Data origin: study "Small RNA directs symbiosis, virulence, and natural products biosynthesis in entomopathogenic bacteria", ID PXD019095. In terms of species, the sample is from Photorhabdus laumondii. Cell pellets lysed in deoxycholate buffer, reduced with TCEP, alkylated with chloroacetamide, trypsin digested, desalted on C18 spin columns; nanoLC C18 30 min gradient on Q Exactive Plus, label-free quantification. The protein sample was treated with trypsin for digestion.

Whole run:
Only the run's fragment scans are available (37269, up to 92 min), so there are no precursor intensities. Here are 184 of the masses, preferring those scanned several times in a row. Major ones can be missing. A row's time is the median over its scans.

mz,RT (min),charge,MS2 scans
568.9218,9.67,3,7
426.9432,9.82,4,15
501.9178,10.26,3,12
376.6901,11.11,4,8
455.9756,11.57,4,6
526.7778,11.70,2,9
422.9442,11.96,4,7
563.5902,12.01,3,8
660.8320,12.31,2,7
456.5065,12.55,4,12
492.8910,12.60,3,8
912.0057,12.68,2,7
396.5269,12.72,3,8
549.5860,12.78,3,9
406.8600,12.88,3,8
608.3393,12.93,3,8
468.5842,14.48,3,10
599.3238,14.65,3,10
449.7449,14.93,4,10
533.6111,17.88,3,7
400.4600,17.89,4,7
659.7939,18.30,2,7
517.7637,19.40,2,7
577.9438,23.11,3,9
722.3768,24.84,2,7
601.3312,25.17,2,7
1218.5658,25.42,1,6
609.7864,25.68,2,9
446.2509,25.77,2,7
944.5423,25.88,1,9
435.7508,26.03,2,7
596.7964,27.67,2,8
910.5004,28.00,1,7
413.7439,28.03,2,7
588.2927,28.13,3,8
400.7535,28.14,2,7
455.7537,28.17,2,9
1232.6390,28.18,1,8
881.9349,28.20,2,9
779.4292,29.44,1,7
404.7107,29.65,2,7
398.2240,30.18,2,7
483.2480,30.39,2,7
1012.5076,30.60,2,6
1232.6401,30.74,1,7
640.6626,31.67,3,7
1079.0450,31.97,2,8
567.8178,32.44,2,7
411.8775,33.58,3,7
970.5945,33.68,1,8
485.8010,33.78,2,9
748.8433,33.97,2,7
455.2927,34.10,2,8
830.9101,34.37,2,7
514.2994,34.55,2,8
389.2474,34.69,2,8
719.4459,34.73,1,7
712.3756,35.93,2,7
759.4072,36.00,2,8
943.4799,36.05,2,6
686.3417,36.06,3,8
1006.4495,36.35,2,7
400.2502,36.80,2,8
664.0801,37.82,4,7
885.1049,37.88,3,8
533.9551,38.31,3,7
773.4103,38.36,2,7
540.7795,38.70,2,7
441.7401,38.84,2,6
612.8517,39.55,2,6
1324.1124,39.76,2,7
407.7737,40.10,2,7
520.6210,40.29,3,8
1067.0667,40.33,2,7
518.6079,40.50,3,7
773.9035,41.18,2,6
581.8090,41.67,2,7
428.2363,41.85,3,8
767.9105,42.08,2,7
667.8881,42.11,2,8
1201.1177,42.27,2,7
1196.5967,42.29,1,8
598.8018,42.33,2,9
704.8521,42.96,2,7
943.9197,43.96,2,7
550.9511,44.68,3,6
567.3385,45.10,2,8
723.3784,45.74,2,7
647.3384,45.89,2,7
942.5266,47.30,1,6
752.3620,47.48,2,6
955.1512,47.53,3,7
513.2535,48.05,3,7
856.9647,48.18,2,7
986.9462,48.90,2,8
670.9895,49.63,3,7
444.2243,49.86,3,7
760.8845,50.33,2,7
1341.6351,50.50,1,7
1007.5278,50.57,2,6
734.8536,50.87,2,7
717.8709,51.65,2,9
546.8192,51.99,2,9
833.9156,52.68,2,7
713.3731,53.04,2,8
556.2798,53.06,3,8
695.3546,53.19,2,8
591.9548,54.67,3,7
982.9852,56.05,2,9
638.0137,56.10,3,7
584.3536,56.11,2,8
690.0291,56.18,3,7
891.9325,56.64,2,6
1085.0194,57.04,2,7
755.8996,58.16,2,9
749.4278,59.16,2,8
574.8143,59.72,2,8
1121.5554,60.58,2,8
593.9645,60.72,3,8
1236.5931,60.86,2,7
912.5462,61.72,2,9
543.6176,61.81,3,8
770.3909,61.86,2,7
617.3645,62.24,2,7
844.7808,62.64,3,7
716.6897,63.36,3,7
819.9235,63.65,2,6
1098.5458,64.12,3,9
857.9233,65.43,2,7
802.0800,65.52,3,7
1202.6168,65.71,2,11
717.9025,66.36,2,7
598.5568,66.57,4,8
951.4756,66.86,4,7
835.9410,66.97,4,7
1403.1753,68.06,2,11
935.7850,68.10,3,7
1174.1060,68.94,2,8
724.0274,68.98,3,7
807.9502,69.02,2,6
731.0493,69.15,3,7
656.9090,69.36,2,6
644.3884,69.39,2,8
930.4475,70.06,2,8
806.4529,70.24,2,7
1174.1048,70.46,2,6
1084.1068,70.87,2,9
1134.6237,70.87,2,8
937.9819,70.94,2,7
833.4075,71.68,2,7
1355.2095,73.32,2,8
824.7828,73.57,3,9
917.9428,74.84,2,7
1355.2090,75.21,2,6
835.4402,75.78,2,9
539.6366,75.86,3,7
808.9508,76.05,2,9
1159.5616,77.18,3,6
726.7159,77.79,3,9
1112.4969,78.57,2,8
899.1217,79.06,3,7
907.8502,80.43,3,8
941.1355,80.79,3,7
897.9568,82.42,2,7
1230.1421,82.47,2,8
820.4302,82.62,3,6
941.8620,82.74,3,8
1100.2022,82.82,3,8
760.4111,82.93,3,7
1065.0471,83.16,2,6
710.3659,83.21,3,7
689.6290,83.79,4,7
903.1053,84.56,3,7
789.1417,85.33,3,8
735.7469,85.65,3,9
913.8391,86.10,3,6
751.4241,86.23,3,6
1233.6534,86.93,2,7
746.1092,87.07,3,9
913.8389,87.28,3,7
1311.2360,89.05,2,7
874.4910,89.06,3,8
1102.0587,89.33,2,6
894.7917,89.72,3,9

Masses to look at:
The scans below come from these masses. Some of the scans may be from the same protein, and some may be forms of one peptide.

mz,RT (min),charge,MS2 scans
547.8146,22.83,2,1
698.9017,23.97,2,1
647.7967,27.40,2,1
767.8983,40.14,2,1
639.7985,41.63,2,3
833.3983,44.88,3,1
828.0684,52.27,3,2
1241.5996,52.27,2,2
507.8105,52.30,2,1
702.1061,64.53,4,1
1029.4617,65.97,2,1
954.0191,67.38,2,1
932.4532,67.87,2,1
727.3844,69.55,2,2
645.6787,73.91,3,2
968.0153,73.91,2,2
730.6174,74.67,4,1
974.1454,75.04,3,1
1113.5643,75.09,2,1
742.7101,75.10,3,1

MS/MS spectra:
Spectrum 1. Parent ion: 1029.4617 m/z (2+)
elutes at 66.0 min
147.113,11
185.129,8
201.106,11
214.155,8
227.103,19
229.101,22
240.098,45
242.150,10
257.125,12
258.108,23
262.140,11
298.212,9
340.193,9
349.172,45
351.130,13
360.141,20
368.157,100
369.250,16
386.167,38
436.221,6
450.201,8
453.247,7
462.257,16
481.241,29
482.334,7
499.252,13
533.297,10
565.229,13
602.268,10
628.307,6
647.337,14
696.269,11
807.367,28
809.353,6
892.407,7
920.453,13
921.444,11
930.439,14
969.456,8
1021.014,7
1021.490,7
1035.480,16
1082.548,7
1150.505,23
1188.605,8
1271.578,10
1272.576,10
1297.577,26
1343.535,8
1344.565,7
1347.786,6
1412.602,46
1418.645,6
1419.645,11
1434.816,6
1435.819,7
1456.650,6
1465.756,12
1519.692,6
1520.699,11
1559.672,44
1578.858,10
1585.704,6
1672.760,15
Leading candidate: EQQLFDFDDIC[Carbamidomethyl]NAISDK
Chance of being right: 0.99
From: Nucleoside triphosphate pyrophosphohydrolase (mazG, A0A6L9JM52)
Fragment annotation:
m/z 147.11: y1
m/z 262.14: y2
m/z 349.17: y3
m/z 462.26: y4
m/z 533.30: y5
m/z 647.34: y6
m/z 807.37: y7
m/z 920.45: y8
m/z 1035.48: y9
m/z 1150.51: y10
m/z 1297.58: y11
m/z 1412.60: y12
m/z 1559.67: y13
m/z 1672.76: y14
m/z 258.11: b2
m/z 386.17: b3
m/z 499.25: b4
m/z 240.10: b2-H2O
m/z 368.16: b3-H2O
m/z 481.24: b4-H2O
m/z 628.31: b5-H2O
m/z 185.13: int AI
m/z 214.16: int QL-CO
m/z 242.15: int QL
m/z 257.13: int QQ
m/z 921.44: y8 M+1

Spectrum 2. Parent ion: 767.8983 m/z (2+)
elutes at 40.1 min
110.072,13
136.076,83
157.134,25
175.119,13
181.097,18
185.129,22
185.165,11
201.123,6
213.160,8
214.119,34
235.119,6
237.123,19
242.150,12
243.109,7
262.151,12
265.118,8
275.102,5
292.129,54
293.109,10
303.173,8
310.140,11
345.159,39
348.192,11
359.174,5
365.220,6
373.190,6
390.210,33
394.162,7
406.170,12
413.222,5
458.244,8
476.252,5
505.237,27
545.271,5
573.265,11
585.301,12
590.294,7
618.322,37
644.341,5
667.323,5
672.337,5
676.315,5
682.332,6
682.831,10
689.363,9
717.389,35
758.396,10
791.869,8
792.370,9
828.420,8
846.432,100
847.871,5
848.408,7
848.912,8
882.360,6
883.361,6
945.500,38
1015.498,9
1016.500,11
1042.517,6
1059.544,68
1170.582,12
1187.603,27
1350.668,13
Leading candidate: ALYQNVEVLDSGAR
Chance of being right: 0.99
From: Sulfate ABC transporter substrate-binding protein (GPY51_06880, A0A6L9JIC0)
Fragment annotation:
m/z 175.12: y1
m/z 390.21: y4
m/z 505.24: y5
m/z 618.32: y6
m/z 717.39: y7
m/z 846.43: y8
m/z 945.50: y9
m/z 1059.54: y10
m/z 1187.60: y11
m/z 1350.67: y12
m/z 185.13: b2
m/z 348.19: b3
m/z 476.25: b4
m/z 590.29: b5
m/z 689.36: b6
m/z 828.42: y8-H2O
m/z 1042.52: y10-NH3
m/z 1170.58: y11-NH3
m/z 585.30: y11-H2O²⁺
m/z 667.32: y12-NH3²⁺
m/z 458.24: b4-H2O
m/z 573.27: b5-NH3
m/z 672.34: b6-NH3
m/z 157.13: a2
m/z 185.17: int VL-CO
m/z 213.16: int VL
m/z 214.12: int NV
m/z 243.11: int QN
m/z 292.13: int YQ
m/z 406.17: int YQN
m/z 136.08: imm(Y)

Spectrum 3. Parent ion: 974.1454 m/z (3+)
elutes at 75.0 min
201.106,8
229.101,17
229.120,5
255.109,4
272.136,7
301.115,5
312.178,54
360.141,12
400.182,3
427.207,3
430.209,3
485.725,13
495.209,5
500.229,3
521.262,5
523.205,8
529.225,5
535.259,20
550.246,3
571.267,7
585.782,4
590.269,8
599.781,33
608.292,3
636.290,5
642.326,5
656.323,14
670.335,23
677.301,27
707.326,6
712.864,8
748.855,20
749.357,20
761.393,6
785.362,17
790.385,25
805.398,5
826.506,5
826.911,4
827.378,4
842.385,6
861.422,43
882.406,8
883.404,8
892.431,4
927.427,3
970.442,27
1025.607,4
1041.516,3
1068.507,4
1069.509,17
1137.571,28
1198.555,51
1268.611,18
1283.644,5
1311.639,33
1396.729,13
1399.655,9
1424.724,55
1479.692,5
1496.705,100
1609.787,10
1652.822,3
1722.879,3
Leading candidate: DRPMAVN[Deamidated]GQVEILPMMYLALSYDHR
Chance of being right: 0.99
From: Dihydrolipoyllysine-residue succinyltransferase component of 2-oxoglutarate dehydrogenase complex (odhB, A0A6L9JJH7)
Fragment annotation:
m/z 312.18: y2
m/z 427.21: y3
m/z 590.27: y4
m/z 677.30: y5
m/z 790.39: y6
m/z 861.42: y7
m/z 1137.57: y9
m/z 1268.61: y10
m/z 1399.66: y11
m/z 1496.71: y12
m/z 748.86: y12²⁺
m/z 1609.79: y13
m/z 805.40: y13²⁺
m/z 1722.88: y14
m/z 272.14: b2
m/z 500.23: b4
m/z 571.27: b5
m/z 670.34: b6
m/z 785.36: b7
m/z 842.39: b8
m/z 970.44: b9
m/z 485.73: b9²⁺
m/z 1069.51: b10
m/z 535.26: b10²⁺
m/z 1198.56: b11
m/z 599.78: b11²⁺
m/z 1311.64: b12
m/z 656.32: b12²⁺
m/z 1424.72: b13
m/z 712.86: b13²⁺
m/z 761.39: b14²⁺
m/z 1652.82: b15
m/z 826.91: b15²⁺
m/z 892.43: b16²⁺
m/z 255.11: b2-NH3
m/z 1041.52: a10
m/z 1283.64: a12
m/z 1396.73: a13
m/z 201.11: int PM-CO
m/z 229.10: int PM
m/z 229.12: int VE
m/z 301.12: int N[Deamidated]GQ
m/z 360.14: int PMM
m/z 400.18: int VN[Deamidated]GQ
m/z 523.21: int PMMY
m/z 636.29: int PMMYL
m/z 707.33: int PMMYLA
m/z 749.36: y12²⁺ M+1

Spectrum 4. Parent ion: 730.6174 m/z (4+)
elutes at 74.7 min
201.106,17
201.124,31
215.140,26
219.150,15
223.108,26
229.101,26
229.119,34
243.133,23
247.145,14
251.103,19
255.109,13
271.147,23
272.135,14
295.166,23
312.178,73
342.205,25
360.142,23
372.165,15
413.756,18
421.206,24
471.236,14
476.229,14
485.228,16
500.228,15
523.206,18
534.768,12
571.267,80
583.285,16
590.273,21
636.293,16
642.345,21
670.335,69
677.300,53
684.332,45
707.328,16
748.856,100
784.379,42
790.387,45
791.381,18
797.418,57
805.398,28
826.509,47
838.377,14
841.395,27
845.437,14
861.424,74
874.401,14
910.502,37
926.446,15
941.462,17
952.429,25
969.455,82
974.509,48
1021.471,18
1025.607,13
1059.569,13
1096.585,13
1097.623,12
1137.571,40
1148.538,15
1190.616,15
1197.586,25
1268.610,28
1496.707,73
Relative to scan 3, this peptide measures about 0.97 Da lighter. The peaks in common include scan 3's y5, y6, y7, y9, y10, y12, y12²⁺ and y13²⁺. Moved by the same mass, divided by the ion's charge: scan 3's b7 to 784.38, b8 to 841.40, b9 to 969.46, b9²⁺ to 485.23, b10²⁺ to 534.77.
Leading candidate: DRPMAVNGQVEILPMMYLALSYDHR
Chance of being right: 0.99
From: Dihydrolipoyllysine-residue succinyltransferase component of 2-oxoglutarate dehydrogenase complex (odhB, A0A6L9JJH7)
Fragment annotation:
m/z 312.18: y2
m/z 590.27: y4
m/z 677.30: y5
m/z 790.39: y6
m/z 861.42: y7
m/z 974.51: y8
m/z 1137.57: y9
m/z 1268.61: y10
m/z 1496.71: y12
m/z 748.86: y12²⁺
m/z 805.40: y13²⁺
m/z 272.14: b2
m/z 500.23: b4
m/z 571.27: b5
m/z 670.34: b6
m/z 784.38: b7
m/z 841.40: b8
m/z 421.21: b8²⁺
m/z 969.46: b9
m/z 485.23: b9²⁺
m/z 534.77: b10²⁺
m/z 255.11: b2-NH3
m/z 952.43: b9-NH3
m/z 476.23: b9-H2O²⁺
m/z 642.35: a6
m/z 941.46: a9
m/z 201.11: int PM-CO
m/z 201.12: int LS
m/z 215.14: int EI-CO
m/z 223.11: int SY-CO
m/z 229.10: int PM
m/z 229.12: int VE
m/z 243.13: int EI
m/z 251.10: int SY
m/z 342.21: int VEI
m/z 360.14: int PMM
m/z 523.21: int PMMY
m/z 636.29: int PMMYL
m/z 707.33: int PMMYLA
m/z 791.38: y6 M+1

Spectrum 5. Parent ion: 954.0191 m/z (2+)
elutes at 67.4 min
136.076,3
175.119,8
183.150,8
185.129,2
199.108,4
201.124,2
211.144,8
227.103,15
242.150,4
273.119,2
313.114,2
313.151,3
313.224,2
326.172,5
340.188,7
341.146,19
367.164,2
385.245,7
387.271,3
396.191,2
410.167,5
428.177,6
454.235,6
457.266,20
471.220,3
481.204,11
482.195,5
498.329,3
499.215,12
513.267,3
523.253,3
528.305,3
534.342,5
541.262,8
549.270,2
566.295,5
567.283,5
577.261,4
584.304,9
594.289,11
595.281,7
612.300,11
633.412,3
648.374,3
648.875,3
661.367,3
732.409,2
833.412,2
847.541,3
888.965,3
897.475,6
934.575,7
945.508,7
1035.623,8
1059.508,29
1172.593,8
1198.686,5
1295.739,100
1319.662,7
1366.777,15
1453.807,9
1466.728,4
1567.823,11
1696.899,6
Leading candidate: LPENSAPYTSTIVFLVR
Chance of being right: 0.99
From: Sulfate ABC transporter substrate-binding protein (GPY51_06880, A0A6L9JIC0)
Fragment annotation:
m/z 175.12: y1
m/z 387.27: y3
m/z 534.34: y4
m/z 633.41: y5
m/z 847.54: y7
m/z 934.58: y8
m/z 1035.62: y9
m/z 1198.69: y10
m/z 1295.74: y11
m/z 648.37: y11²⁺
m/z 1366.78: y12
m/z 1453.81: y13
m/z 1696.90: y15
m/z 897.48: y16²⁺
m/z 211.14: b2
m/z 340.19: b3
m/z 454.24: b4
m/z 541.26: b5
m/z 612.30: b6
m/z 888.97: y16-NH3²⁺
m/z 523.25: b5-H2O
m/z 594.29: b6-H2O
m/z 183.15: a2
m/z 513.27: a5
m/z 584.30: a6
m/z 945.51: parent-NH3²⁺
m/z 199.11: int PE-CO
m/z 227.10: int PE
m/z 273.12: int NSA
m/z 341.15: int PEN
m/z 428.18: int PENS
m/z 499.22: int PENSA
m/z 136.08: imm(Y)
m/z 648.88: y11²⁺ M+1
Probable second peptide in the scan: ALGVTFFLPEGDQISASR [z=2] - b2 185.13, b3 242.15, y6 661.37, y8 833.41, y10 1059.51, y11 1172.59, y12 1319.66, y13 1466.73

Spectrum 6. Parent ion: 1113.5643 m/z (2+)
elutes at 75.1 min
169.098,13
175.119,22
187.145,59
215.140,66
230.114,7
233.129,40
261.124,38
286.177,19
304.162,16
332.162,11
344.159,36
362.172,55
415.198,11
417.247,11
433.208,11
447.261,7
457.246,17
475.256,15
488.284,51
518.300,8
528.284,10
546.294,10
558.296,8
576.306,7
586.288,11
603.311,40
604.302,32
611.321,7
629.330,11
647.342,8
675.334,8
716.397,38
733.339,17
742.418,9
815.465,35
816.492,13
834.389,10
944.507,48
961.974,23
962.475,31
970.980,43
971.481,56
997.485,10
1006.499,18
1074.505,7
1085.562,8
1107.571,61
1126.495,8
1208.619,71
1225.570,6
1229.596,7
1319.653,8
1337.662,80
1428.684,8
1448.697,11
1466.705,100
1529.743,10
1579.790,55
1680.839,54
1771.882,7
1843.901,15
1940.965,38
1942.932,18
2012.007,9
Leading candidate: TIAPYTLEETYEVIDAIER
Chance of being right: 0.99
From: Nucleoside triphosphate pyrophosphohydrolase (mazG, A0A6L9JM52)
Fragment annotation:
m/z 175.12: y1
m/z 304.16: y2
m/z 417.25: y3
m/z 488.28: y4
m/z 603.31: y5
m/z 716.40: y6
m/z 815.47: y7
m/z 944.51: y8
m/z 1107.57: y9
m/z 1208.62: y10
m/z 1337.66: y11
m/z 1466.71: y12
m/z 1579.79: y13
m/z 1680.84: y14
m/z 1843.90: y15
m/z 1940.97: y16
m/z 970.98: y16²⁺
m/z 2012.01: y17
m/z 1006.50: y17²⁺
m/z 215.14: b2
m/z 286.18: b3
m/z 546.29: b5
m/z 647.34: b6
m/z 586.29: y5-NH3
m/z 1319.65: y11-H2O
m/z 1448.70: y12-H2O
m/z 961.97: y16-H2O²⁺
m/z 962.48: y16-NH3²⁺
m/z 997.49: y17-H2O²⁺
m/z 528.28: b5-H2O
m/z 629.33: b6-H2O
m/z 742.42: b7-H2O
m/z 187.15: a2
m/z 518.30: a5
m/z 169.10: int AP
m/z 233.13: int PY-CO
m/z 261.12: int PY
m/z 332.16: int APY
m/z 344.16: int PYT-H2O
m/z 362.17: int PYT
m/z 433.21: int APYT
m/z 475.26: int PYTL
m/z 604.30: int PYTLE
m/z 733.34: int PYTLEE
m/z 971.48: y16²⁺ M+1

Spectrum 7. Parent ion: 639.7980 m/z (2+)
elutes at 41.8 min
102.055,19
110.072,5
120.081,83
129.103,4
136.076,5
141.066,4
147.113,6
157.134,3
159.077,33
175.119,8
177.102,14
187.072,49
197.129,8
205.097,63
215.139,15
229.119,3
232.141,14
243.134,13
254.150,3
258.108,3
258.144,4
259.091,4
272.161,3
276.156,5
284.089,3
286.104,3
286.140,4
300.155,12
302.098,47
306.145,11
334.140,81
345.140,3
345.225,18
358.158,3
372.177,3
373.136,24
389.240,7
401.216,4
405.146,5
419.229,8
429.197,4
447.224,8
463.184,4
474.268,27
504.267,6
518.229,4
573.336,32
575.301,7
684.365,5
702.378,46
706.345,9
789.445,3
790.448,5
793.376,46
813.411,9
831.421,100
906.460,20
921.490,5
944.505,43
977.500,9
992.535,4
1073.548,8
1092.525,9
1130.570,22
Leading candidate: DADALSMADLEK
Chance of being right: 0.99
From: Dihydrolipoyllysine-residue succinyltransferase component of 2-oxoglutarate dehydrogenase complex (odhB, A0A6L9JJH7)
Fragment annotation:
m/z 147.11: y1
m/z 276.16: y2
m/z 389.24: y3
m/z 504.27: y4
m/z 575.30: y5
m/z 706.35: y6
m/z 793.38: y7
m/z 906.46: y8
m/z 977.50: y9
m/z 1092.53: y10
m/z 187.07: b2
m/z 302.10: b3
m/z 373.14: b4
m/z 129.10: y1-H2O
m/z 258.14: y2-H2O
m/z 284.09: b3-H2O
m/z 159.08: a2
m/z 345.14: a4
m/z 254.15: int ALS-H2O
m/z 258.11: int ADA
m/z 272.16: int ALS
m/z 300.16: int DAL
m/z 358.16: int DLE
m/z 405.15: int SMAD
m/z 429.20: int ADLE
m/z 102.06: imm(E)
Probable second peptide in the scan: FGEIEEVELGR [z=2] - y1 175.12, b2 205.10, y2 232.14, b3 334.14, y3 345.23, b4 447.22, y4 474.27, y5 573.34, y6 702.38, y7 831.42, y8 944.51, y9 1073.55, y10 1130.57

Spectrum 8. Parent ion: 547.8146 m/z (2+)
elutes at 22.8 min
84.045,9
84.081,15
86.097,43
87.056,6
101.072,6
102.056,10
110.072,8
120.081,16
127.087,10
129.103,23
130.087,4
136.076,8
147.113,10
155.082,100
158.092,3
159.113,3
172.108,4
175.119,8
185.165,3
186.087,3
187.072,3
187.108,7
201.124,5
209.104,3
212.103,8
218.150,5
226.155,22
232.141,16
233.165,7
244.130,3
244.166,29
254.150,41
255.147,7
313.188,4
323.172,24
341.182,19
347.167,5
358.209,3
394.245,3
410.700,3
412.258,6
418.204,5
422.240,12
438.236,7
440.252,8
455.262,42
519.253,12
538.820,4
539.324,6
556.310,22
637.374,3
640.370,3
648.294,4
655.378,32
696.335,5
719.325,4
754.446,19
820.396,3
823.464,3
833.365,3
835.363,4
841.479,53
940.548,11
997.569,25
Leading candidate: PGVSVVTPNPK
Chance of being right: 0.99
From: Sulfate ABC transporter substrate-binding protein (GPY51_06880, A0A6L9JIC0)
Fragment annotation:
m/z 147.11: y1
m/z 244.17: y2
m/z 358.21: y3
m/z 455.26: y4
m/z 556.31: y5
m/z 655.38: y6
m/z 754.45: y7
m/z 841.48: y8
m/z 940.55: y9
m/z 997.57: y10
m/z 155.08: b2
m/z 254.15: b3
m/z 341.18: b4
m/z 440.25: b5
m/z 539.32: b6
m/z 640.37: b7
m/z 129.10: y1-H2O
m/z 130.09: y1-NH3
m/z 438.24: y4-NH3
m/z 637.37: y6-H2O
m/z 823.46: y8-H2O
m/z 323.17: b4-H2O
m/z 422.24: b5-H2O
m/z 127.09: a2
m/z 226.16: a3
m/z 313.19: a4
m/z 412.26: a5
m/z 159.11: int VS-CO
m/z 187.11: int VS
m/z 201.12: int VT
m/z 212.10: int PN
m/z 244.13: int GVS
m/z 84.08: imm(K-NH3)
m/z 87.06: imm(N)

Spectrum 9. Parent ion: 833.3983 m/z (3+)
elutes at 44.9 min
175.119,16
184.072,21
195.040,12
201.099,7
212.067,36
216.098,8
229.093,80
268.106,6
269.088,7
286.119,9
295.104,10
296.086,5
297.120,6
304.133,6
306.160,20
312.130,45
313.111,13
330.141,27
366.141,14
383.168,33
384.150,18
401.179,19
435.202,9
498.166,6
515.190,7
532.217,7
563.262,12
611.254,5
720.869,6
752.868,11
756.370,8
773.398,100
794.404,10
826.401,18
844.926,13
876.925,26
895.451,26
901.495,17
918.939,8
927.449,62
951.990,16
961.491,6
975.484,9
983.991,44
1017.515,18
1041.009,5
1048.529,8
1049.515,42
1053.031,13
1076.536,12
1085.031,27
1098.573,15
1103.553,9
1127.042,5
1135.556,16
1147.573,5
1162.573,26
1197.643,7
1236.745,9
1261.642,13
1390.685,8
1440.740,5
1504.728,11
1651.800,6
Leading candidate: NNTAMLTTFNEVNM[Oxidation]KPIQEMR
Chance of being right: 0.99
From: Dihydrolipoyllysine-residue succinyltransferase component of 2-oxoglutarate dehydrogenase complex (odhB, A0A6L9JJH7)
Fragment annotation:
m/z 175.12: y1
m/z 306.16: y2
m/z 435.20: y3
m/z 563.26: y4
m/z 773.40: y6
m/z 901.50: y7
m/z 1048.53: y8
m/z 1162.57: y9
m/z 1261.64: y10
m/z 1390.69: y11
m/z 1504.73: y12
m/z 752.87: y12²⁺
m/z 1651.80: y13
m/z 826.40: y13²⁺
m/z 876.93: y14²⁺
m/z 927.45: y15²⁺
m/z 983.99: y16²⁺
m/z 1049.52: y17²⁺
m/z 1085.03: y18²⁺
m/z 1135.56: y19²⁺
m/z 229.09: b2
m/z 330.14: b3
m/z 401.18: b4
m/z 532.22: b5
m/z 756.37: y6-NH3
m/z 1098.57: y9-CH4SO
m/z 1197.64: y10-CH4SO
m/z 1440.74: y12-CH4SO
m/z 720.87: y12-CH4SO²⁺
m/z 794.40: y13-CH4SO²⁺
m/z 844.93: y14-CH4SO²⁺
m/z 895.45: y15-CH4SO²⁺
m/z 918.94: y15-NH3²⁺
m/z 951.99: y16-CH4SO²⁺
m/z 975.48: y16-NH3²⁺
m/z 1017.52: y17-CH4SO²⁺
m/z 1053.03: y18-CH4SO²⁺
m/z 1103.55: y19-CH4SO²⁺
m/z 1127.04: y19-NH3²⁺
m/z 212.07: b2-NH3
m/z 312.13: b3-H2O
m/z 313.11: b3-NH3
m/z 383.17: b4-H2O
m/z 384.15: b4-NH3
m/z 515.19: b5-NH3
m/z 201.10: a2
m/z 216.10: int NT
m/z 286.12: int TAM-H2O
m/z 304.13: int TAM

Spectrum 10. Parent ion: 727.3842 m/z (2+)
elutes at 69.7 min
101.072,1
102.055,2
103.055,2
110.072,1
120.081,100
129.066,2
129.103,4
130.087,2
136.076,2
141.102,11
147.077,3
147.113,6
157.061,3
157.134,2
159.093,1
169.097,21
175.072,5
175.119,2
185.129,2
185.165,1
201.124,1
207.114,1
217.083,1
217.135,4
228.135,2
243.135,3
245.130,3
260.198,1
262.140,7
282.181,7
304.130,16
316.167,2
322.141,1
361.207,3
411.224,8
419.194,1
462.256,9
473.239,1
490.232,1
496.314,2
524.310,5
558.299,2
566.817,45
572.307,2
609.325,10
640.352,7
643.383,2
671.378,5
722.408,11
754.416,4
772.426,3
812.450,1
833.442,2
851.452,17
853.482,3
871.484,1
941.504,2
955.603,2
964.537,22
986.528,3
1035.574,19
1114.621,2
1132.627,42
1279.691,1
Leading candidate: SSFPALELFTVDK
Chance of being right: 0.99
From: Sulfate ABC transporter substrate-binding protein (GPY51_06880, A0A6L9JIC0)
Fragment annotation:
m/z 147.11: y1
m/z 262.14: y2
m/z 361.21: y3
m/z 462.26: y4
m/z 609.33: y5
m/z 722.41: y6
m/z 851.45: y7
m/z 964.54: y8
m/z 1035.57: y9
m/z 1132.63: y10
m/z 566.82: y10²⁺
m/z 1279.69: y11
m/z 640.35: y11²⁺
m/z 175.07: b2
m/z 322.14: b3
m/z 419.19: b4
m/z 490.23: b5
m/z 129.10: y1-H2O
m/z 130.09: y1-NH3
m/z 833.44: y7-H2O
m/z 1114.62: y10-H2O
m/z 558.30: y10-NH3²⁺
m/z 157.06: b2-H2O
m/z 304.13: b3-H2O
m/z 147.08: a2
m/z 141.10: int PA-CO
m/z 157.13: int AL-CO
m/z 169.10: int PA
m/z 185.13: int AL
m/z 201.12: int TV
m/z 217.14: int FP-CO
m/z 243.14: int LE
m/z 245.13: int FP
m/z 282.18: int PAL
m/z 316.17: int FPA
m/z 411.22: int PALE
m/z 524.31: int PALEL
m/z 671.38: int PALELF
m/z 102.06: imm(E)
m/z 120.08: imm(F)

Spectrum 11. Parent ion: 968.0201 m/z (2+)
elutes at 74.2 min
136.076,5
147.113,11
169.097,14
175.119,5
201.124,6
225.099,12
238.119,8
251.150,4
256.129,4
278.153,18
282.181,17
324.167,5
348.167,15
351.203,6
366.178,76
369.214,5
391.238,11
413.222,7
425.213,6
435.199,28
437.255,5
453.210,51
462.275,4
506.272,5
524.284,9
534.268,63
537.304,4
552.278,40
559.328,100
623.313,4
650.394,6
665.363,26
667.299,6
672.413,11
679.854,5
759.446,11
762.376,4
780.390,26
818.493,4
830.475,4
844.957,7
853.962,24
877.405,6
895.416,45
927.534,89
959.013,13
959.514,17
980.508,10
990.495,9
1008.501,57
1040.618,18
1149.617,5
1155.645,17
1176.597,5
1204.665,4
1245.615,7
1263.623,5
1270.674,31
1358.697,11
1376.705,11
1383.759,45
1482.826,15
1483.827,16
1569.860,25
Leading candidate: DLHSVLDDIPASLPALMK
Chance of being right: 0.99
From: Nucleoside triphosphate pyrophosphohydrolase (mazG, A0A6L9JM52)
Fragment annotation:
m/z 147.11: y1
m/z 278.15: y2
m/z 391.24: y3
m/z 462.28: y4
m/z 559.33: y5
m/z 672.41: y6
m/z 759.45: y7
m/z 830.48: y8
m/z 927.53: y9
m/z 1040.62: y10
m/z 1155.65: y11
m/z 1270.67: y12
m/z 1383.76: y13
m/z 1482.83: y14
m/z 1569.86: y15
m/z 853.96: y16²⁺
m/z 366.18: b3
m/z 453.21: b4
m/z 552.28: b5
m/z 665.36: b6
m/z 780.39: b7
m/z 895.42: b8
m/z 1008.50: b9
m/z 1176.60: b11
m/z 1263.62: b12
m/z 1376.71: b13
m/z 844.96: y16-H2O²⁺
m/z 348.17: b3-H2O
m/z 435.20: b4-H2O
m/z 534.27: b5-H2O
m/z 762.38: b7-H2O
m/z 877.41: b8-H2O
m/z 990.50: b9-H2O
m/z 1245.62: b12-H2O
m/z 623.31: b12-H2O²⁺
m/z 1358.70: b13-H2O
m/z 679.85: b13-H2O²⁺
m/z 201.12: a2
m/z 425.21: a4
m/z 524.28: a5
m/z 980.51: a9
m/z 959.01: parent-H2O²⁺
m/z 169.10: int PA
m/z 225.10: int HS
m/z 238.12: int PAS-H2O
m/z 251.15: int LH
m/z 256.13: int PAS
m/z 282.18: int IPA
m/z 324.17: int HSV
m/z 369.21: int IPAS
m/z 413.22: int PALM
m/z 437.26: int LHSV
m/z 537.30: int PASLPA
m/z 959.51: parent-H2O²⁺ M+1
m/z 1483.83: y14 M+1

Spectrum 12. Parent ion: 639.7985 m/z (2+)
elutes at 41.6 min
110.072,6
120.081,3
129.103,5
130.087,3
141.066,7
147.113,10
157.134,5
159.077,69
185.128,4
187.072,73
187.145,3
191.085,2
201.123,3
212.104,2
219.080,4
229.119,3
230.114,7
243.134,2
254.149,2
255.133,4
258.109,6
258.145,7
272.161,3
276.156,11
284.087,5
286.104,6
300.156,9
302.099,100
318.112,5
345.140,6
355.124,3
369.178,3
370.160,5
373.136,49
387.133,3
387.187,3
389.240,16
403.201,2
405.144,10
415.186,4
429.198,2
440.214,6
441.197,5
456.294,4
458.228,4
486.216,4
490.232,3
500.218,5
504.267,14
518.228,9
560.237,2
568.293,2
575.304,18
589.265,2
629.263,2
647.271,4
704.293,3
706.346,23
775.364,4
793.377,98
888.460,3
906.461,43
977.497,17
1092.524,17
Same precursor as scan 7 and at about the same time. The peaks in common include that scan's y3, y4, y5, y6, y7, y8, y9 and y10.
Leading candidate: DADALSMADLEK
Chance of being right: 0.99
From: Dihydrolipoyllysine-residue succinyltransferase component of 2-oxoglutarate dehydrogenase complex (odhB, A0A6L9JJH7)
Fragment annotation:
m/z 147.11: y1
m/z 276.16: y2
m/z 389.24: y3
m/z 504.27: y4
m/z 575.30: y5
m/z 706.35: y6
m/z 793.38: y7
m/z 906.46: y8
m/z 977.50: y9
m/z 1092.52: y10
m/z 187.07: b2
m/z 302.10: b3
m/z 373.14: b4
m/z 486.22: b5
m/z 704.29: b7
m/z 129.10: y1-H2O
m/z 130.09: y1-NH3
m/z 258.15: y2-H2O
m/z 775.36: y7-H2O
m/z 284.09: b3-H2O
m/z 355.12: b4-H2O
m/z 159.08: a2
m/z 345.14: a4
m/z 458.23: a5
m/z 157.13: int AL-CO
m/z 185.13: int AL
m/z 191.09: int SM-CO
m/z 201.12: int LS
m/z 219.08: int SM
m/z 229.12: int DL
m/z 243.13: int LE
m/z 254.15: int ALS-H2O
m/z 258.11: int ADA
m/z 272.16: int ALS
m/z 300.16: int DAL
m/z 318.11: int MAD
m/z 387.19: int DALS
m/z 403.20: int ALSM
m/z 405.14: int SMAD
m/z 429.20: int ADLE

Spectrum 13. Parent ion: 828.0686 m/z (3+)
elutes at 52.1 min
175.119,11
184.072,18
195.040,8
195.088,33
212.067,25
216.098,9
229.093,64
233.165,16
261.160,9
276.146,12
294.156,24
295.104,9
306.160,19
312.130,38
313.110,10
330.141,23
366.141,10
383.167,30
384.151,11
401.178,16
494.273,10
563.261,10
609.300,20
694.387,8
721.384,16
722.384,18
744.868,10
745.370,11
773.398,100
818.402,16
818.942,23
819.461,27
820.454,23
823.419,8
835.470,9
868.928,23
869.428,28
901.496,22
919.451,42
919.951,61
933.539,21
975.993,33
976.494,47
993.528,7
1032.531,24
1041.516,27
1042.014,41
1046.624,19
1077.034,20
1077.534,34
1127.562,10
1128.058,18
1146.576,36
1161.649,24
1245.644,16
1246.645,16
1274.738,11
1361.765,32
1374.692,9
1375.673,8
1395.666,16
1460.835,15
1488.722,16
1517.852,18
Against scan 9, the neutral mass is about 15.99 Da lighter. The peaks in common include that scan's b2, b3, b4, y1, y2, y4, y6 and y7. Moved by the same mass: scan 9's y8 to 1032.53, y9 to 1146.58, y10 to 1245.64, y11 to 1374.69, y12 to 1488.72.
Leading candidate: NNTAMLTTFNEVNMKPIQEMR
Chance of being right: 0.99
From: Dihydrolipoyllysine-residue succinyltransferase component of 2-oxoglutarate dehydrogenase complex (odhB, A0A6L9JJH7)
Fragment annotation:
m/z 175.12: y1
m/z 306.16: y2
m/z 563.26: y4
m/z 773.40: y6
m/z 901.50: y7
m/z 1032.53: y8
m/z 1146.58: y9
m/z 1245.64: y10
m/z 1374.69: y11
m/z 1488.72: y12
m/z 744.87: y12²⁺
m/z 818.40: y13²⁺
m/z 868.93: y14²⁺
m/z 919.45: y15²⁺
m/z 975.99: y16²⁺
m/z 1041.52: y17²⁺
m/z 1077.03: y18²⁺
m/z 1127.56: y19²⁺
m/z 229.09: b2
m/z 330.14: b3
m/z 401.18: b4
m/z 212.07: b2-NH3
m/z 312.13: b3-H2O
m/z 383.17: b4-H2O
m/z 384.15: b4-NH3
m/z 216.10: int NT
m/z 745.37: y12²⁺ M+1
m/z 869.43: y14²⁺ M+1
m/z 919.95: y15²⁺ M+1
m/z 976.49: y16²⁺ M+1
m/z 1042.01: y17²⁺ M+1
m/z 1077.53: y18²⁺ M+1
m/z 1128.06: y19²⁺ M+1
m/z 1246.65: y10 M+1
m/z 1375.67: y11 M+1
Probable second peptide in the scan: HGVSLDIIVTSTGLSR [z=2] - b2 195.09, b3 294.16, b5 494.27, b6 609.30, y7 721.38, b7 722.38, y8 820.45, b8 835.47, y9 933.54, y10 1046.62, y11 1161.65, y12 1274.74, y13 1361.77, y14 1460.84, y15 1517.85

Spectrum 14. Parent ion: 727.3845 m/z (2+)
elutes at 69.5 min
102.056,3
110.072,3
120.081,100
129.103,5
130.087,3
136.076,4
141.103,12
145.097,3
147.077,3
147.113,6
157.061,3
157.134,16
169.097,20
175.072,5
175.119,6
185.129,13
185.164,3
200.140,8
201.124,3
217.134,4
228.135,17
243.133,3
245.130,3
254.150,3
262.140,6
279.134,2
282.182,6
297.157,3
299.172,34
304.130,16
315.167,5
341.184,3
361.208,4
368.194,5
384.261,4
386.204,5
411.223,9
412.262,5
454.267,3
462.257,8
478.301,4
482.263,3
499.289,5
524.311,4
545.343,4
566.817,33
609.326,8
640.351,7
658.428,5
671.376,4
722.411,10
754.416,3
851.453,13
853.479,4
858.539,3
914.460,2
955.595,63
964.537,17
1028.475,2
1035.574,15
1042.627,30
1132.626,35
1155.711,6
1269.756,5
Same precursor as scan 10 and at about the same time. The peaks in common include scan 10's y5, y6, y7, y8, y9, y10, y10²⁺ and y11²⁺.
Leading candidate: SSFPALELFTVDK
Chance of being right: 0.99
From: Sulfate ABC transporter substrate-binding protein (GPY51_06880, A0A6L9JIC0)
Fragment annotation:
m/z 147.11: y1
m/z 262.14: y2
m/z 361.21: y3
m/z 462.26: y4
m/z 609.33: y5
m/z 722.41: y6
m/z 851.45: y7
m/z 964.54: y8
m/z 1035.57: y9
m/z 1132.63: y10
m/z 566.82: y10²⁺
m/z 640.35: y11²⁺
m/z 175.07: b2
m/z 129.10: y1-H2O
m/z 130.09: y1-NH3
m/z 157.06: b2-H2O
m/z 304.13: b3-H2O
m/z 147.08: a2
m/z 141.10: int PA-CO
m/z 157.13: int AL-CO
m/z 169.10: int PA
m/z 185.13: int AL
m/z 201.12: int TV
m/z 217.13: int FP-CO
m/z 243.13: int LE
m/z 245.13: int FP
m/z 282.18: int PAL
m/z 411.22: int PALE
m/z 524.31: int PALEL
m/z 671.38: int PALELF
m/z 102.06: imm(E)
m/z 120.08: imm(F)

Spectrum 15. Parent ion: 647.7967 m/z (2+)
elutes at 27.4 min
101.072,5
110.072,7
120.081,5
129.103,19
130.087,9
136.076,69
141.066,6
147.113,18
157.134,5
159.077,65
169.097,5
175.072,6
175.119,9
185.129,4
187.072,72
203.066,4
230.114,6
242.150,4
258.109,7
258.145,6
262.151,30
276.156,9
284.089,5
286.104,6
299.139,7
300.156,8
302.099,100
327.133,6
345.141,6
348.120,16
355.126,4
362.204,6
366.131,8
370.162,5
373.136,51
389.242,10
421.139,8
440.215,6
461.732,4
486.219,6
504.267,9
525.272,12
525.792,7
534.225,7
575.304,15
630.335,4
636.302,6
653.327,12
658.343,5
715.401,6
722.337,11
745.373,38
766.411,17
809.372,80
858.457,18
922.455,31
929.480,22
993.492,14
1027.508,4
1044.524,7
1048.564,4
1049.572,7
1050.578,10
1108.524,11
Relative to scan 12, this peptide measures about 16.00 Da heavier. The peaks in common include scan 12's b3, b4, b5, y1, y2, y3, y4 and y5. Shifted by that mass: scan 12's y6 to 722.34, y7 to 809.37, y8 to 922.46, y9 to 993.49, y10 to 1108.52.
Leading candidate: DADALSM[Oxidation]ADLEK
Chance of being right: 0.99
From: Dihydrolipoyllysine-residue succinyltransferase component of 2-oxoglutarate dehydrogenase complex (odhB, A0A6L9JJH7)
Fragment annotation:
m/z 147.11: y1
m/z 276.16: y2
m/z 389.24: y3
m/z 504.27: y4
m/z 575.30: y5
m/z 722.34: y6
m/z 809.37: y7
m/z 922.46: y8
m/z 461.73: y8²⁺
m/z 993.49: y9
m/z 1108.52: y10
m/z 187.07: b2
m/z 302.10: b3
m/z 373.14: b4
m/z 486.22: b5
m/z 129.10: y1-H2O
m/z 130.09: y1-NH3
m/z 258.15: y2-H2O
m/z 658.34: y6-CH4SO
m/z 745.37: y7-CH4SO
m/z 858.46: y8-CH4SO
m/z 1044.52: y10-CH4SO
m/z 284.09: b3-H2O
m/z 355.13: b4-H2O
m/z 159.08: a2
m/z 345.14: a4
m/z 157.13: int AL-CO
m/z 185.13: int AL
m/z 258.11: int ADA
m/z 300.16: int DAL
m/z 421.14: int SM[Oxidation]AD

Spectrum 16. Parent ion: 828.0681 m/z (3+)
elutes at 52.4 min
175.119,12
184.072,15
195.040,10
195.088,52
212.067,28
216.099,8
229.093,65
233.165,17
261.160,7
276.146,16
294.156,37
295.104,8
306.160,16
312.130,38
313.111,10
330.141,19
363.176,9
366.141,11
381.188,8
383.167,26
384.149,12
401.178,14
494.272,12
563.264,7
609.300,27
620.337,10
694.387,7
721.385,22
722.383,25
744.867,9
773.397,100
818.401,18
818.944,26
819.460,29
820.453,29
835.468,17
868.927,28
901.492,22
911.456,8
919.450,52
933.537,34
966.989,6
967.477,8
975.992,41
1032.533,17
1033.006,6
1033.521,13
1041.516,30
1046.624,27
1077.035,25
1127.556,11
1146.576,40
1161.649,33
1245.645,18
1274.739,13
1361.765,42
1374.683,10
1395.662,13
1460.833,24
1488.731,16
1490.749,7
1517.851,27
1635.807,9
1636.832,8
Same precursor as scan 13 and at about the same time. The peaks in common include that scan's y12²⁺, y13²⁺, y14²⁺, y15²⁺, y16²⁺, y17²⁺, y18²⁺ and y19²⁺.
Leading candidate: NNTAMLTTFNEVNMKPIQEMR
Chance of being right: 0.99
From: Dihydrolipoyllysine-residue succinyltransferase component of 2-oxoglutarate dehydrogenase complex (odhB, A0A6L9JJH7)
Fragment annotation:
m/z 175.12: y1
m/z 306.16: y2
m/z 563.26: y4
m/z 773.40: y6
m/z 901.49: y7
m/z 1032.53: y8
m/z 1146.58: y9
m/z 1245.65: y10
m/z 1374.68: y11
m/z 1488.73: y12
m/z 744.87: y12²⁺
m/z 1635.81: y13
m/z 818.40: y13²⁺
m/z 868.93: y14²⁺
m/z 919.45: y15²⁺
m/z 975.99: y16²⁺
m/z 1041.52: y17²⁺
m/z 1077.04: y18²⁺
m/z 1127.56: y19²⁺
m/z 229.09: b2
m/z 330.14: b3
m/z 401.18: b4
m/z 966.99: y16-H2O²⁺
m/z 967.48: y16-NH3²⁺
m/z 1033.01: y17-NH3²⁺
m/z 212.07: b2-NH3
m/z 312.13: b3-H2O
m/z 313.11: b3-NH3
m/z 383.17: b4-H2O
m/z 384.15: b4-NH3
m/z 216.10: int NT
m/z 1033.52: y17-NH3²⁺ M+1
m/z 1636.83: y13 M+1
Probable second peptide in the scan: HGVSLDIIVTSTGLSR [z=2] - b2 195.09, b3 294.16, b4 381.19, b5 494.27, b6 609.30, y6 620.34, y7 721.39, b7 722.38, y8 820.45, b8 835.47, y9 933.54, y10 1046.62, y11 1161.65, y12 1274.74, y13 1361.77, y14 1460.83, y15 1517.85

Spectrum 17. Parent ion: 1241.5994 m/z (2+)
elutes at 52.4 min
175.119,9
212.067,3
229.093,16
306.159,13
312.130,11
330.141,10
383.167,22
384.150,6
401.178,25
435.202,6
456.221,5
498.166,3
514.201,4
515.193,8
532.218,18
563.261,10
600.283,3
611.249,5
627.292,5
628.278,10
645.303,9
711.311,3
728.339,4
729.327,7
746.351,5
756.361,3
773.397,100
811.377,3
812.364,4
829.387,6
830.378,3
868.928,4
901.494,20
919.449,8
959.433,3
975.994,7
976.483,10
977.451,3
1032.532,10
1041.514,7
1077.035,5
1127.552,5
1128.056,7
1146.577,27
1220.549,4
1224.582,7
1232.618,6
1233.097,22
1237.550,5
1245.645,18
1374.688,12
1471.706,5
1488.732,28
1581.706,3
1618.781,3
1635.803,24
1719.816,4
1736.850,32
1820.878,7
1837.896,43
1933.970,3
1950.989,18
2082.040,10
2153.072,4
Same neutral mass as scan 13, at another charge and at about the same time. Shared peaks include scan 13's y11, y12, y14²⁺, y15²⁺, y16²⁺, y17²⁺, y18²⁺ and y19²⁺.
Leading candidate: NNTAMLTTFNEVNMKPIQEMR
Chance of being right: 0.99
From: Dihydrolipoyllysine-residue succinyltransferase component of 2-oxoglutarate dehydrogenase complex (odhB, A0A6L9JJH7)
Fragment annotation:
m/z 175.12: y1
m/z 306.16: y2
m/z 435.20: y3
m/z 563.26: y4
m/z 773.40: y6
m/z 901.49: y7
m/z 1032.53: y8
m/z 1146.58: y9
m/z 1245.65: y10
m/z 1374.69: y11
m/z 1488.73: y12
m/z 1635.80: y13
m/z 1736.85: y14
m/z 868.93: y14²⁺
m/z 1837.90: y15
m/z 919.45: y15²⁺
m/z 1950.99: y16
m/z 975.99: y16²⁺
m/z 1041.51: y17²⁺
m/z 2153.07: y18
m/z 1077.04: y18²⁺
m/z 1127.55: y19²⁺
m/z 229.09: b2
m/z 330.14: b3
m/z 401.18: b4
m/z 532.22: b5
m/z 645.30: b6
m/z 746.35: b7
m/z 1237.55: b11
m/z 1581.71: b14
m/z 1471.71: y12-NH3
m/z 1618.78: y13-NH3
m/z 1719.82: y14-NH3
m/z 1820.88: y15-NH3
m/z 212.07: b2-NH3
m/z 312.13: b3-H2O
m/z 383.17: b4-H2O
m/z 384.15: b4-NH3
m/z 515.19: b5-NH3
m/z 627.29: b6-H2O
m/z 628.28: b6-NH3
m/z 728.34: b7-H2O
m/z 729.33: b7-NH3
m/z 829.39: b8-H2O
m/z 830.38: b8-NH3
m/z 1233.10: parent-NH3²⁺
m/z 976.48: y16²⁺ M+1
m/z 1128.06: y19²⁺ M+1

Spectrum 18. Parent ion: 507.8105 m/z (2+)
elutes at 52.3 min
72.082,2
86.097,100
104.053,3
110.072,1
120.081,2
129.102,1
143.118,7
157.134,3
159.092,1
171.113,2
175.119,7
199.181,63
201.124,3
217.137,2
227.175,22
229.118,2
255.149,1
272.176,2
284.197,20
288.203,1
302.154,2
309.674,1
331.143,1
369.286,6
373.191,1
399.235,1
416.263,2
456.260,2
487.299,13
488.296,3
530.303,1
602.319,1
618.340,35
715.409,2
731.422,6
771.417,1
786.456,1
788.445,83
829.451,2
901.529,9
Leading candidate: LLGIMAQLR
Chance of being right: 0.99
From: Nucleoside triphosphate pyrophosphohydrolase (mazG, A0A6L9JM52)
Fragment annotation:
m/z 175.12: y1
m/z 288.20: y2
m/z 416.26: y3
m/z 487.30: y4
m/z 618.34: y5
m/z 309.67: y5²⁺
m/z 731.42: y6
m/z 788.45: y7
m/z 901.53: y8
m/z 227.18: b2
m/z 284.20: b3
m/z 399.24: y3-NH3
m/z 771.42: y7-NH3
m/z 199.18: a2
m/z 143.12: int LG-CO
m/z 171.11: int LG
m/z 302.15: int GIM
m/z 331.14: int MAQ
m/z 373.19: int GIMA
m/z 86.10: imm(L/I)
m/z 104.05: imm(M)
m/z 488.30: y4 M+1

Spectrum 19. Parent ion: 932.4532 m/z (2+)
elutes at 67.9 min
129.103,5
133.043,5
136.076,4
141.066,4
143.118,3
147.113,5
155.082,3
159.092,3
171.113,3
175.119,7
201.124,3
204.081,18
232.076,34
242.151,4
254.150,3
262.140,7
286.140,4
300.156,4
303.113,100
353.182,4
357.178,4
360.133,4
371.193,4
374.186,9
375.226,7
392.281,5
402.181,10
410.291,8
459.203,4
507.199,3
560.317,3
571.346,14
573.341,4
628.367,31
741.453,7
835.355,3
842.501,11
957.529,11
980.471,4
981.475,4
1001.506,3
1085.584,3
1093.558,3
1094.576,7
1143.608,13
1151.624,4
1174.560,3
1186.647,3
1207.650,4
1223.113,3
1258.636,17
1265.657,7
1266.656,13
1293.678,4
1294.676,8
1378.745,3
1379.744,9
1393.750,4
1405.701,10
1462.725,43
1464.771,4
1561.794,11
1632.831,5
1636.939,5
Leading candidate: C[Carbamidomethyl]AAVGFDWDTLGPVLDK
Chance of being right: 0.99
From: Nucleoside triphosphate pyrophosphohydrolase (mazG, A0A6L9JM52)
Fragment annotation:
m/z 147.11: y1
m/z 262.14: y2
m/z 375.23: y3
m/z 571.35: y5
m/z 628.37: y6
m/z 741.45: y7
m/z 842.50: y8
m/z 957.53: y9
m/z 1143.61: y10
m/z 1258.64: y11
m/z 1405.70: y12
m/z 1462.73: y13
m/z 1561.79: y14
m/z 1632.83: y15
m/z 232.08: b2
m/z 303.11: b3
m/z 402.18: b4
m/z 459.20: b5
m/z 129.10: y1-H2O
m/z 133.04: a1
m/z 204.08: a2
m/z 374.19: a4
m/z 143.12: int AV-CO
m/z 155.08: int GP
m/z 171.11: int AV
m/z 242.15: int AAV
m/z 254.15: int GPV
m/z 159.09: imm(W)

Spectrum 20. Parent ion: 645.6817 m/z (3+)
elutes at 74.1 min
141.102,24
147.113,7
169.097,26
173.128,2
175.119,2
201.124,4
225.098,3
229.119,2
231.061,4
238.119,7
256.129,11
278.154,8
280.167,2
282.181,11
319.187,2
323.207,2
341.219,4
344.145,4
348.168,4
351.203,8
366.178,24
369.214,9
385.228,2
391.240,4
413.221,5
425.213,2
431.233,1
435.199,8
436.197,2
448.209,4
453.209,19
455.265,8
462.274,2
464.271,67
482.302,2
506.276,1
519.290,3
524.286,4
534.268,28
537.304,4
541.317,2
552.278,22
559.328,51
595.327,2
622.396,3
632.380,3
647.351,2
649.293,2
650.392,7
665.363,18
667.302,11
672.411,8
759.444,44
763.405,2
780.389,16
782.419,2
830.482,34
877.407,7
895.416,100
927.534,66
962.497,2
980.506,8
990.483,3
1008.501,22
Same neutral mass as scan 11, in a different charge state and at about the same time. Shared peaks include that scan's y2, y3, y4, y5, y6, y7, y8 and y9.
Leading candidate: DLHSVLDDIPASLPALMK
Chance of being right: 0.99
From: Nucleoside triphosphate pyrophosphohydrolase (mazG, A0A6L9JM52)
Fragment annotation:
m/z 147.11: y1
m/z 278.15: y2
m/z 391.24: y3
m/z 462.27: y4
m/z 559.33: y5
m/z 280.17: y5²⁺
m/z 672.41: y6
m/z 759.44: y7
m/z 830.48: y8
m/z 927.53: y9
m/z 464.27: y9²⁺
m/z 229.12: b2
m/z 366.18: b3
m/z 453.21: b4
m/z 552.28: b5
m/z 665.36: b6
m/z 780.39: b7
m/z 895.42: b8
m/z 448.21: b8²⁺
m/z 1008.50: b9
m/z 455.27: y9-H2O²⁺
m/z 348.17: b3-H2O
m/z 435.20: b4-H2O
m/z 534.27: b5-H2O
m/z 647.35: b6-H2O
m/z 877.41: b8-H2O
m/z 990.48: b9-H2O
m/z 201.12: a2
m/z 425.21: a4
m/z 524.29: a5
m/z 980.51: a9
m/z 141.10: int PA-CO
m/z 169.10: int PA
m/z 225.10: int HS
m/z 231.06: int DD
m/z 238.12: int PAS-H2O
m/z 256.13: int PAS
m/z 282.18: int IPA
m/z 344.15: int LDD
m/z 369.21: int IPAS
m/z 413.22: int PALM
m/z 537.30: int PASLPA
m/z 436.20: b4-H2O M+1

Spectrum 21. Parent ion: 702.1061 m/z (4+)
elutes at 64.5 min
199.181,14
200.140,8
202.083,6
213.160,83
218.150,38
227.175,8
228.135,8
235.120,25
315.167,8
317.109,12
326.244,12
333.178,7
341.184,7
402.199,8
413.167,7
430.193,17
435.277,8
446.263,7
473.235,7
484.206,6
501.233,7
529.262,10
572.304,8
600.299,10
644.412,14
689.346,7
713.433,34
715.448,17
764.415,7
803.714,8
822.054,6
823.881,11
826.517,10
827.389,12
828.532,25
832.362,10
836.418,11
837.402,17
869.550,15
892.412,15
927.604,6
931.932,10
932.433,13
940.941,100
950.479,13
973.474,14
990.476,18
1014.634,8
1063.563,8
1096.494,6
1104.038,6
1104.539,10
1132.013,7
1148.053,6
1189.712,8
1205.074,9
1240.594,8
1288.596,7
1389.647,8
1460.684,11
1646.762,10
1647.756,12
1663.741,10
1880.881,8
Leading candidate: no peptide assigned

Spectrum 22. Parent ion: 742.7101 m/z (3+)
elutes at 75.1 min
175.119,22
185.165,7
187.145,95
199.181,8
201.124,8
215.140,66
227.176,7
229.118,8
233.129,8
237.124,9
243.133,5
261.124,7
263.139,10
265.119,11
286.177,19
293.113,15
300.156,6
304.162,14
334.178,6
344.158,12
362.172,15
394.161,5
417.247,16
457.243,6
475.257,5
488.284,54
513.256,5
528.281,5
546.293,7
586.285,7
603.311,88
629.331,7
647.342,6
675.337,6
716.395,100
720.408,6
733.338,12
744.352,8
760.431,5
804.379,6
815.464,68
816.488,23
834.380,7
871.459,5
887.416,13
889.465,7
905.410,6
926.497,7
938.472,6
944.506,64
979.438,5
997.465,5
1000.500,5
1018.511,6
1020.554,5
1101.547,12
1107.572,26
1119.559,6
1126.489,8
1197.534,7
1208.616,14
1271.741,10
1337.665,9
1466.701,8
Same neutral mass as scan 6, in a different charge state and at about the same time. Recurring here: that scan's y5, y6, y7, y8, y9, y10, y11 and y12.
Leading candidate: TIAPYTLEETYEVIDAIER
Chance of being right: 0.99
From: Nucleoside triphosphate pyrophosphohydrolase (mazG, A0A6L9JM52)
Fragment annotation:
m/z 175.12: y1
m/z 304.16: y2
m/z 417.25: y3
m/z 488.28: y4
m/z 603.31: y5
m/z 716.40: y6
m/z 815.46: y7
m/z 944.51: y8
m/z 1107.57: y9
m/z 1208.62: y10
m/z 1337.67: y11
m/z 1466.70: y12
m/z 215.14: b2
m/z 286.18: b3
m/z 546.29: b5
m/z 647.34: b6
m/z 760.43: b7
m/z 889.47: b8
m/z 1018.51: b9
m/z 1119.56: b10
m/z 586.29: y5-NH3
m/z 926.50: y8-H2O
m/z 528.28: b5-H2O
m/z 629.33: b6-H2O
m/z 871.46: b8-H2O
m/z 1000.50: b9-H2O
m/z 1101.55: b10-H2O
m/z 187.15: a2
m/z 201.12: int EV-CO
m/z 229.12: int EV
m/z 233.13: int PY-CO
m/z 237.12: int YT-CO
m/z 243.13: int LE
m/z 261.12: int PY
m/z 265.12: int YT
m/z 293.11: int YE
m/z 300.16: int IDA
m/z 344.16: int PYT-H2O
m/z 362.17: int PYT
m/z 394.16: int ETY
m/z 475.26: int PYTL
m/z 733.34: int PYTLEE

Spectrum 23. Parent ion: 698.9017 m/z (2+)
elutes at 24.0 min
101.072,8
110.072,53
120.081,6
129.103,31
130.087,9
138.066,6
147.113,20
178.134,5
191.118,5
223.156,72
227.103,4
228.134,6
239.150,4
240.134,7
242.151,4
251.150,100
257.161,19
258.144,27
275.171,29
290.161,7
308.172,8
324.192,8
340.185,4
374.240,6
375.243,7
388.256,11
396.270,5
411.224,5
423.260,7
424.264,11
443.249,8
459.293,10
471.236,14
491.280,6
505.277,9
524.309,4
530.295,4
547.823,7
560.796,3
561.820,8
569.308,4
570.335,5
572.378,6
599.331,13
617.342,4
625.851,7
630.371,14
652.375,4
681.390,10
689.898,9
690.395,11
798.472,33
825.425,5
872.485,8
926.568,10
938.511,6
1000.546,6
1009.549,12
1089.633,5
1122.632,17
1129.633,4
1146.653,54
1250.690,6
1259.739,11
Leading candidate: HLGYKPEIALQK
Chance of being right: 0.99
From: Nucleoside triphosphate pyrophosphohydrolase (mazG, A0A6L9JM52)
Fragment annotation:
m/z 147.11: y1
m/z 275.17: y2
m/z 388.26: y3
m/z 459.29: y4
m/z 572.38: y5
m/z 798.47: y7
m/z 926.57: y8
m/z 1089.63: y9
m/z 1146.65: y10
m/z 1259.74: y11
m/z 630.37: y11²⁺
m/z 251.15: b2
m/z 308.17: b3
m/z 471.24: b4
m/z 599.33: b5
m/z 825.43: b7
m/z 938.51: b8
m/z 1009.55: b9
m/z 505.28: b9²⁺
m/z 1122.63: b10
m/z 561.82: b10²⁺
m/z 1250.69: b11
m/z 625.85: b11²⁺
m/z 129.10: y1-H2O
m/z 130.09: y1-NH3
m/z 257.16: y2-H2O
m/z 258.14: y2-NH3
m/z 1129.63: y10-NH3
m/z 290.16: b3-H2O
m/z 340.19: b6-NH3²⁺
m/z 617.34: b11-NH3²⁺
m/z 223.16: a2
m/z 689.90: parent-H2O²⁺
m/z 690.40: parent-NH3²⁺
m/z 227.10: int PE
m/z 242.15: int LQ
m/z 411.22: int PEIA
m/z 524.31: int PEIAL
m/z 652.38: int PEIALQ
m/z 101.07: imm(Q)
m/z 110.07: imm(H)

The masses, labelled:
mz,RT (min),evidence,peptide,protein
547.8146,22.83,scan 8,PGVSVVTPNPK,Sulfate ABC transporter substrate-binding protein (A0A6L9JIC0)
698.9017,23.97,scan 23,HLGYKPEIALQK,mazG
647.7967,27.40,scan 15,DADALSM[Oxidation]ADLEK,odhB
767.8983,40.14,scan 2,ALYQNVEVLDSGAR,Sulfate ABC transporter substrate-binding protein (A0A6L9JIC0)
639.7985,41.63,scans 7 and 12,DADALSMADLEK,odhB
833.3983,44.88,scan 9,NNTAMLTTFNEVNM[Oxidation]KPIQEMR,odhB
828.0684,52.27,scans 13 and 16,NNTAMLTTFNEVNMKPIQEMR,odhB
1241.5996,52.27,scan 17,NNTAMLTTFNEVNMKPIQEMR,odhB
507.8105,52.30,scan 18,LLGIMAQLR,mazG
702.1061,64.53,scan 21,unlabelled,-
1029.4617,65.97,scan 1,EQQLFDFDDIC[Carbamidomethyl]NAISDK,mazG
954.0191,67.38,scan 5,LPENSAPYTSTIVFLVR,Sulfate ABC transporter substrate-binding protein (A0A6L9JIC0)
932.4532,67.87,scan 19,C[Carbamidomethyl]AAVGFDWDTLGPVLDK,mazG
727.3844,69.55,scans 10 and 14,SSFPALELFTVDK,Sulfate ABC transporter substrate-binding protein (A0A6L9JIC0)
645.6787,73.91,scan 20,DLHSVLDDIPASLPALMK,mazG
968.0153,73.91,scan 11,DLHSVLDDIPASLPALMK,mazG
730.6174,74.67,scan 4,DRPMAVNGQVEILPMMYLALSYDHR,odhB
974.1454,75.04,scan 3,DRPMAVN[Deamidated]GQVEILPMMYLALSYDHR,odhB
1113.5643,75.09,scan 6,TIAPYTLEETYEVIDAIER,mazG
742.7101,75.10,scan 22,TIAPYTLEETYEVIDAIER,mazG

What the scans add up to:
- Scans 1, 6, 11, 18, 19, 20, 22 and 23: 6 peptides of Nucleoside triphosphate pyrophosphohydrolase (mazG, A0A6L9JM52). These scans cover residues 7-15, 31-49, 75-91, 127-144, 152-168 and 207-218 of its 259 residues.
- Scans 2, 5, 8, 10 and 14: 4 peptides of Sulfate ABC transporter substrate-binding protein (GPY51_06880, A0A6L9JIC0). These scans cover residues 107-123, 139-149, 182-195 and 294-306 of its 331 residues.
- Scans 3, 4, 7, 9, 12, 13, 15, 16 and 17: 3 peptides of Dihydrolipoyllysine-residue succinyltransferase component of 2-oxoglutarate dehydrogenase complex (odhB, A0A6L9JJH7). These scans cover residues 198-218, 287-298 and 354-378 of its 406 residues.